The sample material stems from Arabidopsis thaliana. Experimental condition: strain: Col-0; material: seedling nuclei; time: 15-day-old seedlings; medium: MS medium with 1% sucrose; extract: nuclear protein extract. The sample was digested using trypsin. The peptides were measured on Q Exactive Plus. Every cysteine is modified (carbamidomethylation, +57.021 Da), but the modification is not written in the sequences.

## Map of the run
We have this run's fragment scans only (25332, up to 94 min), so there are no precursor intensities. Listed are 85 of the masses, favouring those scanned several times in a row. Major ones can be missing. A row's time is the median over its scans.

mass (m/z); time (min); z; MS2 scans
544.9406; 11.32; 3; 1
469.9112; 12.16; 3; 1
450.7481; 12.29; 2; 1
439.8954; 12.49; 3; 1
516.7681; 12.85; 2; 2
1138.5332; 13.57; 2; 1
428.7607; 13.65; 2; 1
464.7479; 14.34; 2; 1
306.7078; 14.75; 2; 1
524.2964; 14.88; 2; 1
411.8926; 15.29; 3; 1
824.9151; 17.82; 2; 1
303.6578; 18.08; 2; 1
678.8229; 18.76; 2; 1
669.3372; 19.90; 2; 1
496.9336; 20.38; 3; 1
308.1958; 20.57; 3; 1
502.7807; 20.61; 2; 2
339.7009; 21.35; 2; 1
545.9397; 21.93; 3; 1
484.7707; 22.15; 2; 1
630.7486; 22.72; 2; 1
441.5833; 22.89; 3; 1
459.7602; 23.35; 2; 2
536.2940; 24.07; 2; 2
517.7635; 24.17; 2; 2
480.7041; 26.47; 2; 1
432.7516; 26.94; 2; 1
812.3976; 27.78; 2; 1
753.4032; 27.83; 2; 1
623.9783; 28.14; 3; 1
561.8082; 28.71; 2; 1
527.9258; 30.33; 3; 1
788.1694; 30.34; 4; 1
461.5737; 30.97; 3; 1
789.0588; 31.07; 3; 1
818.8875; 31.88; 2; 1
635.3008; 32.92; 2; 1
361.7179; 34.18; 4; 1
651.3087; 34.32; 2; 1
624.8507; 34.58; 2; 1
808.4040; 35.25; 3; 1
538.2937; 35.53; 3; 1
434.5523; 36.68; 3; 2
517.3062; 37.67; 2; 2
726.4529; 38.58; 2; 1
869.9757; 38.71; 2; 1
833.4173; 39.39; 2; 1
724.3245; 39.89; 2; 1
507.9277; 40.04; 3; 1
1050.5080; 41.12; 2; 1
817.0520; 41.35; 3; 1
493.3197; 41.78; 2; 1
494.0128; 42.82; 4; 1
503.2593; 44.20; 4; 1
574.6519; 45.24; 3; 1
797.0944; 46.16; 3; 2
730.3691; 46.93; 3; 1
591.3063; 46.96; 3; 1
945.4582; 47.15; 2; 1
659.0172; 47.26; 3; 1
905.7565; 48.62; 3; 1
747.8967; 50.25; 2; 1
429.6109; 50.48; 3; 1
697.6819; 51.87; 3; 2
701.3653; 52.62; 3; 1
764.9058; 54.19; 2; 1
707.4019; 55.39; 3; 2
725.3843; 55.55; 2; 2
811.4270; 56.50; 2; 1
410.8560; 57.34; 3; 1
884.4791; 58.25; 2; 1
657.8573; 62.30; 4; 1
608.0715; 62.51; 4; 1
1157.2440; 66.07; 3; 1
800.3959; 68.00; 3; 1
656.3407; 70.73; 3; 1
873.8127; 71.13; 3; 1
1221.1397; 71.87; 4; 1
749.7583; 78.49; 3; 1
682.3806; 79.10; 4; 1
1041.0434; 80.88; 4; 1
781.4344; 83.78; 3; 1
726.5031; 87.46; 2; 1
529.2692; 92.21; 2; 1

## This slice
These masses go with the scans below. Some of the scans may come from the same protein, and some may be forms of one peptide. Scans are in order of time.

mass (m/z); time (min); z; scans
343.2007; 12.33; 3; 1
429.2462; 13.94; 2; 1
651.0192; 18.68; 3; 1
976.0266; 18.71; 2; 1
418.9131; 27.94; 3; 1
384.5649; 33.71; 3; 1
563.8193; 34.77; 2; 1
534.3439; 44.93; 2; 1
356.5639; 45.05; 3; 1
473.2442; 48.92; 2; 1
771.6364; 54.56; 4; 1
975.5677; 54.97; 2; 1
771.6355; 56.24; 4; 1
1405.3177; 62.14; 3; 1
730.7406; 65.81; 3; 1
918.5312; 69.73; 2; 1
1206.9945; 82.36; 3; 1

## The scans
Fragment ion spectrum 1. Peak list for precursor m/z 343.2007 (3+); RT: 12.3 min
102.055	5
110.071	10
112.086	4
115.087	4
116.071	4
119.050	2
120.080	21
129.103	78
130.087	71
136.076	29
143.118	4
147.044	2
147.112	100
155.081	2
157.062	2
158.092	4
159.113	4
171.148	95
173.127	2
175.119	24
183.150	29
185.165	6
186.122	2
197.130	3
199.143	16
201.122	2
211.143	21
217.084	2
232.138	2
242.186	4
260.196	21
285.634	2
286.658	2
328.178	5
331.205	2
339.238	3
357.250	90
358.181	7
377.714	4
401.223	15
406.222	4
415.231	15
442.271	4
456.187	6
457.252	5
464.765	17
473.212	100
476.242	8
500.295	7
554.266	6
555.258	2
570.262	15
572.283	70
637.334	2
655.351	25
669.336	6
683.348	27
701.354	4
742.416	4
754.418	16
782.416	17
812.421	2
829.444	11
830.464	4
Labelled peaks: y1 +K = 147.112, y2 +L = 260.196, y3 +P = 357.250, y6 +NRD = 742.416, y7 +S = 829.444, y7^2 = 415.231, y8^2 +V = 464.765, b2 +VV = 199.143, y1-18 = 129.103, y1-17 = 130.087, y2-18 = 242.186, y3-18 = 339.238, y7-17 = 812.421, y7-18^2 = 406.222, a2 = 171.148, int(PL-28) = 183.150, int(PL) = 211.143, int(SNR) = 358.181, int(VSNR) = 457.252, int(SNRD) = 473.212, imm R-17 = 112.086
Peptide: VVSNRDPLK
Certainty: very strong

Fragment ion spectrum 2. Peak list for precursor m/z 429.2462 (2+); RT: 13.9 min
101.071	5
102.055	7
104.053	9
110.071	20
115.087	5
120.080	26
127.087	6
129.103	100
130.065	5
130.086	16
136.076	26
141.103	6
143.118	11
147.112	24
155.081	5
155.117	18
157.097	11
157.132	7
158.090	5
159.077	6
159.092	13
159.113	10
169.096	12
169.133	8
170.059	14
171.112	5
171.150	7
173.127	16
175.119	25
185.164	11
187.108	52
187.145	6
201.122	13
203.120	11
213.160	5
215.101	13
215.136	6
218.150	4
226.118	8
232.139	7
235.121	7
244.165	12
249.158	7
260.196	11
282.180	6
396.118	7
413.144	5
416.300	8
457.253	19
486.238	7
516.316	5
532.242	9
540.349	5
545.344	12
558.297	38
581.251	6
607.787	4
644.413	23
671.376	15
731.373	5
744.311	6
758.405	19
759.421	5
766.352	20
Labelled peaks: y1 +R = 175.119, y4 +GPQ = 457.253, y5 +T = 558.297, y6 +I = 671.376, y7 +S = 758.405, b2 +VS = 187.108, y1-17 = 158.090, b2-18 = 169.096, b3-18 = 282.180, a2 = 159.113, imm Q = 101.071
Peptide: VSITGPQR
Certainty: very strong

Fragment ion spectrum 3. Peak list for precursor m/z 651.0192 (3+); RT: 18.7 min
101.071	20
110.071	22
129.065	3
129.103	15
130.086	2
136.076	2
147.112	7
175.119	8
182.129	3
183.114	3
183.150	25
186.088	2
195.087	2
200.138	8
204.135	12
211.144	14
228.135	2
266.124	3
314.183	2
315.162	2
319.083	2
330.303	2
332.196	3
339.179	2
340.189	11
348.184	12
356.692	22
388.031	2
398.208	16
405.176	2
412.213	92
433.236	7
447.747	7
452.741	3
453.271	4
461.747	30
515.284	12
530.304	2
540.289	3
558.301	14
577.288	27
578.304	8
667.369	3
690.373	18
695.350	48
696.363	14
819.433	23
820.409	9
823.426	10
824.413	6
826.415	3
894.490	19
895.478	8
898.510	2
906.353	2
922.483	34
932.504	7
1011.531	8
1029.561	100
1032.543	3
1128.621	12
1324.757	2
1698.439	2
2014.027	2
Labelled peaks: y1 +K = 147.112, y2 +G = 204.135, y3 +Q = 332.196, y4 +T = 433.236, y6 +GS = 577.288, y7 +I = 690.373, y8 +E = 819.433, y9 +I = 932.504, y10 +P = 1029.561, y10^2 = 515.284, y11 +V = 1128.621, b6 = 558.301, b7 +H = 695.350, b7^2 = 348.184, b8 +Q = 823.426, b8^2 = 412.213, b9 +V = 922.483, b9^2 = 461.747, y1-18 = 129.103, y1-17 = 130.086, y3-18 = 314.183, y3-17 = 315.162, y10-18 = 1011.531, b6-18 = 540.289, b7-18^2 = 339.179, b9-18^2 = 452.741, a6 = 530.304, a7 = 667.369, a9 = 894.490, int(PI-28) = 183.150, int(QG) = 186.088, int(QV-28) = 200.138, int(PI) = 211.144, int(QV) = 228.135, int(HQ) = 266.124, int(PIE) = 340.189, int(PIEI) = 453.271, imm Q = 101.071, imm H = 110.071
Peptide: RVGGSTHQVPIEIGSTQGK
Certainty: very strong

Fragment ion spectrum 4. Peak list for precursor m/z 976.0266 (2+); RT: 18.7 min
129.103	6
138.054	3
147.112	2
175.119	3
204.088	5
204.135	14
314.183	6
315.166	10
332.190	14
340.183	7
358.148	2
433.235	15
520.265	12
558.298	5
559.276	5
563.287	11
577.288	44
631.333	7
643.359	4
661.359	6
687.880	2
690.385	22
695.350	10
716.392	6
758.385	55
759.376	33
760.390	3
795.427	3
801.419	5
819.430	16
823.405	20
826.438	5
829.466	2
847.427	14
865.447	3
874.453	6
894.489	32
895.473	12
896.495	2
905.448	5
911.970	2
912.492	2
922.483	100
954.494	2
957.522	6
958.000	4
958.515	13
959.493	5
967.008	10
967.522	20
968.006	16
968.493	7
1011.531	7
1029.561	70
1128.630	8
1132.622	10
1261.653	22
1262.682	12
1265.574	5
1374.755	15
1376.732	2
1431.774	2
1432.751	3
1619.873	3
The same neutral mass as scan 3, at another charge and at about the same time. Recurring here: that scan's y2, y3, y4, y6, y7, y8, y10 and y11.
Labelled peaks: y1 +K = 147.112, y2 +G = 204.135, y3 +Q = 332.190, y4 +T = 433.235, y5 +S = 520.265, y6 +G = 577.288, y7 +I = 690.385, y8 +E = 819.430, y10 +PI = 1029.561, y11 +V = 1128.630, b6 = 558.298, b7 +H = 695.350, b8 +Q = 823.405, b9 +V = 922.483, b11 +PI = 1132.622, b12 +E = 1261.653, b12^2 = 631.333, b13 +I = 1374.755, b13^2 = 687.880, b14 +G = 1431.774, b14^2 = 716.392, b16 +ST = 1619.873, b17^2 +Q = 874.453, y1-18 = 129.103, y3-18 = 314.183, y3-17 = 315.166, y6-18 = 559.276, y8-18 = 801.419, y10-18 = 1011.531, y13-17 = 1376.732, b9-17 = 905.448, b17-18^2 = 865.447, a9 = 894.489, parent-18^2 = 967.008, parent-17^2 = 967.522, int(PIE) = 340.183
Peptide: RVGGSTHQVPIEIGSTQGK
Certainty: very strong

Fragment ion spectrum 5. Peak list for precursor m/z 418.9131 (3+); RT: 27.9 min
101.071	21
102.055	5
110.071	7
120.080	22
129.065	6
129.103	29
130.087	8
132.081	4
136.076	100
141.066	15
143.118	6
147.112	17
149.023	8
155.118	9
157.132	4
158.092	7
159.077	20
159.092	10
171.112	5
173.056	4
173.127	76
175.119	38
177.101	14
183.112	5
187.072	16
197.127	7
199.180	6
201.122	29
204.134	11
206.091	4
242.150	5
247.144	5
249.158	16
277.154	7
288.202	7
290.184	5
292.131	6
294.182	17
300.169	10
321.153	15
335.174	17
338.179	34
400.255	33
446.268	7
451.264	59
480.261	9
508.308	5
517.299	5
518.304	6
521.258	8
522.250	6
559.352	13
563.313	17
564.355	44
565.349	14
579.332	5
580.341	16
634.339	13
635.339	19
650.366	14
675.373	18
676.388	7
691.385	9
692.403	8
Labelled peaks: y1 +R = 175.119, y2 +Y = 338.179, y3 +I = 451.264, y4 +I = 564.355, y5 +Q = 692.403, b4 = 400.255, b5 +Y = 563.313, b6 +Q = 691.385, y1-17 = 158.092, y2-17 = 321.153, y5-17 = 675.373, imm Q = 101.071, imm Y = 136.076
Peptide: KSLAYQIIYR
Certainty: very strong

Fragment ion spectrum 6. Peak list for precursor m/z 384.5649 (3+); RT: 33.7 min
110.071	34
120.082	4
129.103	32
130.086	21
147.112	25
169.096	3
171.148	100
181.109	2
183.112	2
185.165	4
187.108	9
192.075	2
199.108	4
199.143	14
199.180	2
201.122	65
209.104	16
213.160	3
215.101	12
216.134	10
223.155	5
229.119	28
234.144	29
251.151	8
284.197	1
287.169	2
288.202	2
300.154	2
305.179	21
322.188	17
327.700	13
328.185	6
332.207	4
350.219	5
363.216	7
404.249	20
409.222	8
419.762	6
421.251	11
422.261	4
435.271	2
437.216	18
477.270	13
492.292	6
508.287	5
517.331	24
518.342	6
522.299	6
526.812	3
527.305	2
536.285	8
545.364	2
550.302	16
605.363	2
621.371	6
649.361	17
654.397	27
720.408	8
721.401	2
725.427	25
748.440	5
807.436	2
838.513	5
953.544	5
Labelled peaks: y1 +K = 147.112, y2 +S = 234.144, y3 +A = 305.179, y4 +V = 404.249, y5 +L = 517.331, y6 +H = 654.397, y6^2 = 327.700, y7 +A = 725.427, y7^2 = 363.216, y8 +L = 838.513, y8^2 = 419.762, y9 +D = 953.544, y9^2 = 477.270, y10^2 +V = 526.812, b2 +VV = 199.143, b7 = 748.440, y1-18 = 129.103, y1-17 = 130.086, y2-18 = 216.134, y3-18 = 287.169, a2 = 171.148, int(AH-28) = 181.109, int(LV-28) = 185.165, int(VD-28) = 187.108, int(DL-28) = 201.122, int(AH) = 209.104, int(LV) = 213.160, int(VD) = 215.101, int(HL-28) = 223.155, int(DL) = 229.119, int(HL) = 251.151, int(LVA) = 284.197, int(DLA) = 300.154, int(LAH) = 322.188, int(VDL) = 328.185, int(HLV) = 350.219, int(LAHL) = 435.271, int(DLAH) = 437.216, imm H = 110.071
Peptide: VVDLAHLVASK
Certainty: very strong

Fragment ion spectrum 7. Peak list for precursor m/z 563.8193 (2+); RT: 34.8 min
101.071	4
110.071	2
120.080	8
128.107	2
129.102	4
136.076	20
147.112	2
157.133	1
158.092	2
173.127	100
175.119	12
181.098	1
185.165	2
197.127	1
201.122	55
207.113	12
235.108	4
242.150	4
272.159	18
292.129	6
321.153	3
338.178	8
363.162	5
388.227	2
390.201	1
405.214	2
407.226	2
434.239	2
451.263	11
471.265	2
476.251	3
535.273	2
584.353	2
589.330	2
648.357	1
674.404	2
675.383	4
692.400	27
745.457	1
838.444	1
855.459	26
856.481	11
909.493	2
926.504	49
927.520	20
Relative to scan 5, this peptide measures about 128.09 Da lighter. Shared peaks include scan 5's y1, y2, y3 and y5. Shifted by that mass: scan 5's b4 to 272.159 (b3 here).
Labelled peaks: y1 +R = 175.119, y2 +Y = 338.178, y3 +I = 451.263, y5 +QI = 692.400, y6 +Y = 855.459, y7 +A = 926.504, b2 +SL = 201.122, b3 +A = 272.159, y1-17 = 158.092, y2-17 = 321.153, y3-17 = 434.239, y5-17 = 675.383, y6-17 = 838.444, y7-17 = 909.493, a2 = 173.127, int(AY-28) = 207.113, int(AY) = 235.108, int(QI) = 242.150, int(YQ) = 292.129, int(AYQ) = 363.162, imm Q = 101.071, imm Y = 136.076
Peptide: SLAYQIIYR
Certainty: very strong

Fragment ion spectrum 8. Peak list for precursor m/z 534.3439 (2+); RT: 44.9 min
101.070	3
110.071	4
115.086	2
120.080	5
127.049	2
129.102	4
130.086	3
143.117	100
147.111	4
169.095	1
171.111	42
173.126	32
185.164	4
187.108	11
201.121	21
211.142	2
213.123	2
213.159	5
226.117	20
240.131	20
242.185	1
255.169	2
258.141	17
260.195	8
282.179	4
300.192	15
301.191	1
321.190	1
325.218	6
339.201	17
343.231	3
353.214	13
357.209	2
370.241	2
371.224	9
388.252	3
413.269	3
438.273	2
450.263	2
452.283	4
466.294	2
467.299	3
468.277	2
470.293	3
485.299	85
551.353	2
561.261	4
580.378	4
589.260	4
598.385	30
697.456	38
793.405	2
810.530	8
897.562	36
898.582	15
Labelled peaks: y1 +K = 147.111, y2 +L = 260.195, y3 +Q = 388.252, y4 +P = 485.299, y5 +L = 598.385, y6 +V = 697.456, y7 +L = 810.530, y8 +S = 897.562, b2 +AV = 171.111, b3 +S = 258.141, b4 +L = 371.224, b5 +V = 470.293, y1-18 = 129.102, y1-17 = 130.086, y2-18 = 242.185, y3-18 = 370.241, y4-17 = 468.277, b3-18 = 240.131, b4-18 = 353.214, b5-18 = 452.283, a2 = 143.117, a4 = 343.231, int(VS-18) = 169.095, int(SL-28) = 173.126, int(LV-28) = 185.164, int(VS) = 187.108, int(SL) = 201.121, int(LP) = 211.142, int(LV) = 213.159, int(PQ) = 226.117, int(LPQ) = 339.201, int(SLVL) = 413.269, imm Q = 101.070
Peptide: AVSLVLPQLK
Certainty: very strong

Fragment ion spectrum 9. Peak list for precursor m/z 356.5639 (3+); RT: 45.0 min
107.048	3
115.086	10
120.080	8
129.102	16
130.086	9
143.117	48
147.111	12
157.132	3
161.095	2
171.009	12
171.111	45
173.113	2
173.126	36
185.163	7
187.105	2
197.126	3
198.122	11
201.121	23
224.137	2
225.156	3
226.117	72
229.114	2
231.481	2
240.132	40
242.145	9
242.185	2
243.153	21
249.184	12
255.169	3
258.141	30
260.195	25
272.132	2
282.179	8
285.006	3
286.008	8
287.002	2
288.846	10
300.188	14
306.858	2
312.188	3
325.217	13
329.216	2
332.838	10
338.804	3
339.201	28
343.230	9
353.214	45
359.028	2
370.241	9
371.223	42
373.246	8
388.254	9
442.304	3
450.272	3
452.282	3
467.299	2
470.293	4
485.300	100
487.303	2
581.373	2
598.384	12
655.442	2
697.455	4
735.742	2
Same neutral mass as scan 8, in a different charge state and at about the same time. The peaks in common include scan 8's b4, b5, y1, y2, y3, y4, y5 and y6.
Labelled peaks: y1 +K = 147.111, y2 +L = 260.195, y3 +Q = 388.254, y4 +P = 485.300, y4^2 = 243.153, y5 +L = 598.384, y6 +V = 697.455, b2 +AV = 171.111, b3 +S = 258.141, b4 +L = 371.223, b5 +V = 470.293, y1-18 = 129.102, y1-17 = 130.086, y2-18 = 242.185, y3-18 = 370.241, b3-18 = 240.132, b4-18 = 353.214, b5-18 = 452.282, a2 = 143.117, a4 = 343.230, int(SL-28) = 173.126, int(VS) = 187.105, int(PQ-28) = 198.122, int(SL) = 201.121, int(PQ) = 226.117, int(QL) = 242.145, int(VSL-18) = 282.179, int(VSL) = 300.188, int(LPQ) = 339.201
Peptide: AVSLVLPQLK
Certainty: very strong

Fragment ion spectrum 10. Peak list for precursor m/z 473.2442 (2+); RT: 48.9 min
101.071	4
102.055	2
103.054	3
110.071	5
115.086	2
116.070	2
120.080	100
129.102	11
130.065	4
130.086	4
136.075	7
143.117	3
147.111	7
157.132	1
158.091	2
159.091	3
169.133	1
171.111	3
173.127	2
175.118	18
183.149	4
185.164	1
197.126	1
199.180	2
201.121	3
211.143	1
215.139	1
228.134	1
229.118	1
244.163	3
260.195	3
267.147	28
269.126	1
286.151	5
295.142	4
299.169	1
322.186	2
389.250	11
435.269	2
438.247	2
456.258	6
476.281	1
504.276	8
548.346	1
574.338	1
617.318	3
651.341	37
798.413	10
Labelled peaks: y1 +R = 175.118, y3 +LT = 389.250, y4 +D = 504.276, y5 +F = 651.341, y6 +F = 798.413, b2 +FF = 295.142, y1-17 = 158.091, a2 = 267.147, int(LT-18) = 197.126, int(DL-28) = 201.121, int(LT) = 215.139, int(DL) = 229.118, imm F = 120.080
Peptide: FFFDLTR
Certainty: very strong

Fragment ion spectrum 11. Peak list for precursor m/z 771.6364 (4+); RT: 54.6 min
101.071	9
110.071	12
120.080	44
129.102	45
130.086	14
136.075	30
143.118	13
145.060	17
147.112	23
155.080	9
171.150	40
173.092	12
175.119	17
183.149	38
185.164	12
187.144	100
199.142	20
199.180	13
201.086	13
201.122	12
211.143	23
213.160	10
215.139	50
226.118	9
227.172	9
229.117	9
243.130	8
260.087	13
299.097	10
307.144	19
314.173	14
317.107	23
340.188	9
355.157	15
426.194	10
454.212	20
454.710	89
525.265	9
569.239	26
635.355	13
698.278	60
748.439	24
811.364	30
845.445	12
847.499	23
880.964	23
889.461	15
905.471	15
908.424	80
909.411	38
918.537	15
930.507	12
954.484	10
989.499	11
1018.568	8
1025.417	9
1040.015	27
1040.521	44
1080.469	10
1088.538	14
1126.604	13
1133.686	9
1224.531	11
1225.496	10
Labelled peaks: y1 +K = 147.112, y2 +C = 307.144, y3 +F = 454.212, y4 +D = 569.239, y5 +E = 698.278, y6 +L = 811.364, y7 +P = 908.424, y7^2 = 454.710, y9 +GD = 1080.469, y11 +GS = 1224.531, b2 +VV = 199.142, b3 +D = 314.173, b6 +LAH = 635.355, b7 +L = 748.439, b8 +V = 847.499, b9 +A = 918.537, b11 +SK = 1133.686, b16^2 = 845.445, b17^2 +A = 880.964, b18^2 +V = 930.507, b22^2 = 1088.538, y1-18 = 129.102, y1-17 = 130.086, a2 = 171.150, int(GS) = 145.060, int(AE-28) = 173.092, int(PL-28) = 183.149, int(LV-28) = 185.164, int(AE) = 201.086, int(DL-28) = 201.122, int(PL) = 211.143, int(LV) = 213.160, int(DL) = 229.117, int(SGD) = 260.087, int(GSGD) = 317.107, int(PLE) = 340.188, imm H = 110.071, imm F = 120.080
Peptide: VVDLAHLVASKWP[Oxidation]GAEAVGSGDPLEDFCK
Certainty: very weak
Not ruled out: VVDLAHLVASKW[Oxidation]PGAEAVGSGDPLEDFCK (very weak)
Positional isomers that this scan does not fully resolve.

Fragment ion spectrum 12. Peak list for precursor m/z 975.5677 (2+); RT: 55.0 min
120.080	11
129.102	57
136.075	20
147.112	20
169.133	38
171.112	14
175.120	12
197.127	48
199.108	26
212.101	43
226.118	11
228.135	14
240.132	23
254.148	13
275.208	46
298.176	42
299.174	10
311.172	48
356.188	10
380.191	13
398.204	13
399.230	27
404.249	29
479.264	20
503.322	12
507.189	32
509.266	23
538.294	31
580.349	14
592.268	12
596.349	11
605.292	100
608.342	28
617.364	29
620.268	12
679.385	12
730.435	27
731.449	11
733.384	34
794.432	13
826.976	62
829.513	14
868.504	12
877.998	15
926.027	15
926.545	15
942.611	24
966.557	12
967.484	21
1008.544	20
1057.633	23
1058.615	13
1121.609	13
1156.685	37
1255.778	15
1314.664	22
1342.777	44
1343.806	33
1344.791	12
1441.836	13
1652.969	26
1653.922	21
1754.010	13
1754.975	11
Labelled peaks: y1 +K = 147.112, y2 +K = 275.208, y3 +E = 404.249, y4 +V = 503.322, y5 +N = 617.364, y6 +I = 730.435, y7 +V = 829.513, y8 +L = 942.611, y9 +D = 1057.633, y10 +V = 1156.685, y11 +V = 1255.778, y12 +S = 1342.777, y13 +V = 1441.836, y15 +PN = 1652.969, y15^2 = 826.976, y16 +T = 1754.010, y17^2 +P = 926.027, b2 +VP = 197.127, b3 +T = 298.176, b5 +PN = 509.266, b6 +V = 608.342, b8 +SV = 794.432, b10 +VD = 1008.544, b11 +L = 1121.609, y1-18 = 129.102, y16-18^2 = 868.504, a2 = 169.133, a6 = 580.349, parent-18^2 = 966.557, int(PT-28) = 171.112, int(PT) = 199.108, int(PN) = 212.101, int(IN) = 228.135, int(PNV) = 311.172, int(PNVS) = 398.204
Peptide: VPTPNVSVVDLVINVEKK
Certainty: very strong

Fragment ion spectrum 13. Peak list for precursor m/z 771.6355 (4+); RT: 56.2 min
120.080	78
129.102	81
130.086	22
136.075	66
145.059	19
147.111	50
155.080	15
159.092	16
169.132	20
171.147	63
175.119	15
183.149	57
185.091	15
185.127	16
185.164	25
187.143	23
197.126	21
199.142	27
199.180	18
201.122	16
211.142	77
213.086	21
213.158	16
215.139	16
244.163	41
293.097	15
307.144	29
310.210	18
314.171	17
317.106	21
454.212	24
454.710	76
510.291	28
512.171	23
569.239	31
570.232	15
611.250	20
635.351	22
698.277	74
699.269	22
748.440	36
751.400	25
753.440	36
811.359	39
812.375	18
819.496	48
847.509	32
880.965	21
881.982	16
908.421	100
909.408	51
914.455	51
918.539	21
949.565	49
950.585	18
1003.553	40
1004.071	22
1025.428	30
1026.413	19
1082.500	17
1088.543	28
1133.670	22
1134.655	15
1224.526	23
Labelled peaks: y1 +K = 147.111, y2 +C = 307.144, y3 +F = 454.212, y4 +D = 569.239, y5 +E = 698.277, y6 +L = 811.359, y7 +P = 908.421, y7^2 = 454.710, y11 = 1224.526, b2 +VV = 199.142, b3 +D = 314.171, b6 +LAH = 635.351, b7 +L = 748.440, b8 +V = 847.509, b9 +A = 918.539, b11 +SK = 1133.670, b17^2 = 880.965, b22^2 = 1088.543, y1-18 = 129.102, y1-17 = 130.086, a2 = 171.147, int(GS) = 145.059, int(PL-28) = 183.149, int(DP-28) = 185.091, int(LA) = 185.127, int(LV-28) = 185.164, int(PL) = 211.142, int(DP) = 213.086, int(LV) = 213.158, imm F = 120.080, imm W = 159.092
Peptide: VVDLAHLVASKWP[Oxidation]GAEAVGSGDPLEDFCK
Certainty: very weak
Not ruled out: VVDLAHLVASKW[Oxidation]PGAEAVGSGDPLEDFCK (very weak)
Positional isomers that this scan does not fully resolve.

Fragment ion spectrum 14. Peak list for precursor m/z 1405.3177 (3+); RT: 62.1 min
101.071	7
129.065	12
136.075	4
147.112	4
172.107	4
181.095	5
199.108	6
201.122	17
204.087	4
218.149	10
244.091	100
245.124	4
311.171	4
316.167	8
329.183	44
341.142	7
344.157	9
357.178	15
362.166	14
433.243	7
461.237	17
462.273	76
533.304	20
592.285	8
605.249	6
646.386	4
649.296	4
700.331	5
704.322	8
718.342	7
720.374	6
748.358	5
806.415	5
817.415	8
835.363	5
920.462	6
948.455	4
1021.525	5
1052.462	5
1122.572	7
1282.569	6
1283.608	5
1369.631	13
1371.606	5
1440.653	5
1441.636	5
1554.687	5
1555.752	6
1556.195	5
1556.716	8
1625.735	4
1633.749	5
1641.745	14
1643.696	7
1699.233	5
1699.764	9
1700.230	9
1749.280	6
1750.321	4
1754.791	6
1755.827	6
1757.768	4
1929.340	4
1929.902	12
Labelled peaks: y1 +K = 147.112, y2 +A = 218.149, y4 +PF = 462.273, y5 +A = 533.304, y6 +L = 646.386, y7 +C = 806.415, y8 +N = 920.462, y9 +T = 1021.525, y10 +T = 1122.572, y11 +C = 1282.569, y12 +S = 1369.631, y13 +A = 1440.653, y14 +N = 1554.687, y15 +S = 1641.745, y16 +I = 1754.791, y30^2 = 1633.749, y31^2 +M = 1699.233, b2 +GA = 129.065, b3 +D = 244.091, b4 +I = 357.178, b7 +PTY = 718.342, b8 +V = 817.415, b9 +M = 948.455, y2-17 = 201.122, b7-18 = 700.331, a2 = 101.071, a4 = 329.183, int(PT-18) = 181.095, int(PT) = 199.108, int(APF) = 316.167, int(PTYV) = 461.237, int(PTYVMG) = 649.296, imm Y = 136.075
Peptide: GADIPTYVMGVNEQDYGHDVANIISNASCTTNCLAPFAK
Certainty: very strong

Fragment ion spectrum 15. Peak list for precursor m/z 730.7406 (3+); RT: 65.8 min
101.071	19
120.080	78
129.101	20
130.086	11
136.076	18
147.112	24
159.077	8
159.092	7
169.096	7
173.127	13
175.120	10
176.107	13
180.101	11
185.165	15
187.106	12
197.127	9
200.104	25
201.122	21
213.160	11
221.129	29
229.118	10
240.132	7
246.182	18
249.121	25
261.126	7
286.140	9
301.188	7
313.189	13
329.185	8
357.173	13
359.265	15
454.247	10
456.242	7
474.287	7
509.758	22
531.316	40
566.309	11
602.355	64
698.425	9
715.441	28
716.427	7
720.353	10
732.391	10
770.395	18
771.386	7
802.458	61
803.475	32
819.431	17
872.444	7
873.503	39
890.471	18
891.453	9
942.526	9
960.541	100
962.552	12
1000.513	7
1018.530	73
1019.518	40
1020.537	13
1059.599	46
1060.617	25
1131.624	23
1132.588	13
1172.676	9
Labelled peaks: -
Peptide: no peptide assigned

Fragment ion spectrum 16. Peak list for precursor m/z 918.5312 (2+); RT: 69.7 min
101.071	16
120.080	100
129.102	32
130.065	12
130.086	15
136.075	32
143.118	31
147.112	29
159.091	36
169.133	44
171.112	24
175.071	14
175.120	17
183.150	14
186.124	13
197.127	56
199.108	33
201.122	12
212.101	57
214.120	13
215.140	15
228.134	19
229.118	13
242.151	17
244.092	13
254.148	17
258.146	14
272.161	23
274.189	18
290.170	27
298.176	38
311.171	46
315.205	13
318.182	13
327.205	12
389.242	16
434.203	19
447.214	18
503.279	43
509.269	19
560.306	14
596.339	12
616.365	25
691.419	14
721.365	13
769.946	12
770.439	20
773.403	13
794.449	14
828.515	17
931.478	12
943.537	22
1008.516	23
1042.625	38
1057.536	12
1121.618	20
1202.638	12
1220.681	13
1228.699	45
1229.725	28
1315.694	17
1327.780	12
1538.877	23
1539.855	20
Against scan 12, the neutral mass is about 114.07 Da lighter. The peaks in common include that scan's b2, b3, b5, b8, b11 and y1. Shifted by that mass: that scan's y3 to 290.170 (y2 here), y4 to 389.242 (y3 here), y5 to 503.279 (y4 here), y6 to 616.365 (y5 here), y10 to 1042.625 (y9 here).
Labelled peaks: y1 +K = 147.112, y2 +E[Methyl] = 290.170, y3 +V = 389.242, y4 +N = 503.279, y5 +I = 616.365, y7 +LV = 828.515, y8 +D = 943.537, y9 +V = 1042.625, y11 +SV = 1228.699, y12 +V = 1327.780, y14 +PN = 1538.877, y14^2 = 769.946, b2 +VP = 197.127, b3 +T = 298.176, b5 +PN = 509.269, b8 +VSV = 794.449, b10 +VD = 1008.516, b11 +L = 1121.618, b12 +V = 1220.681, y1-18 = 129.102, y1-17 = 130.086, y2-18 = 272.161, a2 = 169.133, int(PNV) = 311.171, int(PNVSVV) = 596.339
Peptide: VPTPNVSVVDLVINVE[Methyl]K
Certainty: strong

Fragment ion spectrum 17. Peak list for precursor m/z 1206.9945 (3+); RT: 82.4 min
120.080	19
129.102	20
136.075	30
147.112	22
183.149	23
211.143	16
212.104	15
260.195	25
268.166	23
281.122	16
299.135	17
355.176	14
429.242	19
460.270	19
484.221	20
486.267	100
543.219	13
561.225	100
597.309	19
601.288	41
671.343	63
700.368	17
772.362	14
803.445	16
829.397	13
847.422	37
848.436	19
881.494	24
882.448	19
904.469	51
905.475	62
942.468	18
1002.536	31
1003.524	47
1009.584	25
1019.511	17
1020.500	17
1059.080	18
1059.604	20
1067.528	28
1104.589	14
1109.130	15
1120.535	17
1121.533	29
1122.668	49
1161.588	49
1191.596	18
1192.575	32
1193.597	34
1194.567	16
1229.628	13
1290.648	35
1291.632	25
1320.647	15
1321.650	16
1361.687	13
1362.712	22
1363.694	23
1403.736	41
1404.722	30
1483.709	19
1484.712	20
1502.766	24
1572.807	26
Labelled peaks: y1 +K = 147.112, y5 = 429.242, y6 +G = 486.267, y7 +D = 601.288, y8 +V = 700.368, y9 +F = 847.422, y11 +GV = 1003.524, y12 +T = 1104.589, y13 +G = 1161.588, y14 +E = 1290.648, y15 +I = 1403.736, y16 +V = 1502.766, b6 = 671.343, b8 +PL = 881.494, b9 +K = 1009.584, b10 +L = 1122.668, b14^2 = 803.445, b18^2 = 1002.536, b19^2 +I = 1059.080, y1-18 = 129.102, b3-18 = 268.166, int(PL-28) = 183.149, int(PL) = 211.143, int(GPG) = 212.104, int(PWA) = 355.176, int(PWAE) = 484.221, imm F = 120.080
Peptide: VVSNRDPLKLPWAELGIDIVIEGTGVFVDGPGAGK
Certainty: very strong

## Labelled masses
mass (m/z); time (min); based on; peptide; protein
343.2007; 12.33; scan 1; VVSNRDPLK; GAPB
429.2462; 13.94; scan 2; VSITGPQR; BTR1
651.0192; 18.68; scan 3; RVGGSTHQVPIEIGSTQGK; rps7-A
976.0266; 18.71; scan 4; RVGGSTHQVPIEIGSTQGK; rps7-A
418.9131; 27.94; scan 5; KSLAYQIIYR; rps7-A
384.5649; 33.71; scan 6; VVDLAHLVASK; GAPB
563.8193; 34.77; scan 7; SLAYQIIYR; rps7-A
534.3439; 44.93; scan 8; AVSLVLPQLK; GAPB
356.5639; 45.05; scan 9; AVSLVLPQLK; GAPB
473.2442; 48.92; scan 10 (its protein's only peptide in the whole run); FFFDLTR; TGD4 (rests on one peptide)
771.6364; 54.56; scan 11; VVDLAHLVASKWP[Oxidation]GAEAVGSGDPLEDFCK (only a guess); GAPB, if the peptide is right
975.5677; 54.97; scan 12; VPTPNVSVVDLVINVEKK; GAPB
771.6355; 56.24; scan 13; VVDLAHLVASKWP[Oxidation]GAEAVGSGDPLEDFCK (only a guess); GAPB, if the peptide is right
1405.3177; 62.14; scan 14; GADIPTYVMGVNEQDYGHDVANIISNASCTTNCLAPFAK; GAPB
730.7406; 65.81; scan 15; not assigned; -
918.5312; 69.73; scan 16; VPTPNVSVVDLVINVE[Methyl]K; GAPB
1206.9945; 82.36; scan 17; VVSNRDPLKLPWAELGIDIVIEGTGVFVDGPGAGK; GAPB

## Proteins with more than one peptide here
- Scans 1, 6, 8, 9, 12, 14, 16 and 17: 7 peptides of Glyceraldehyde-3-phosphate dehydrogenase GAPB, chloroplastic (GAPB, P25857). These scans cover residues 156-190, 207-245, 298-307, 317-334 and 407-417 of its 447 residues. Scans 11 and 13 may belong here too.
- Scans 3, 4, 5 and 7: 3 peptides of Small ribosomal subunit protein uS7cz/uS7cy (rps7-A, P61841). These scans cover residues 36-45 and 79-97 of its 155 residues.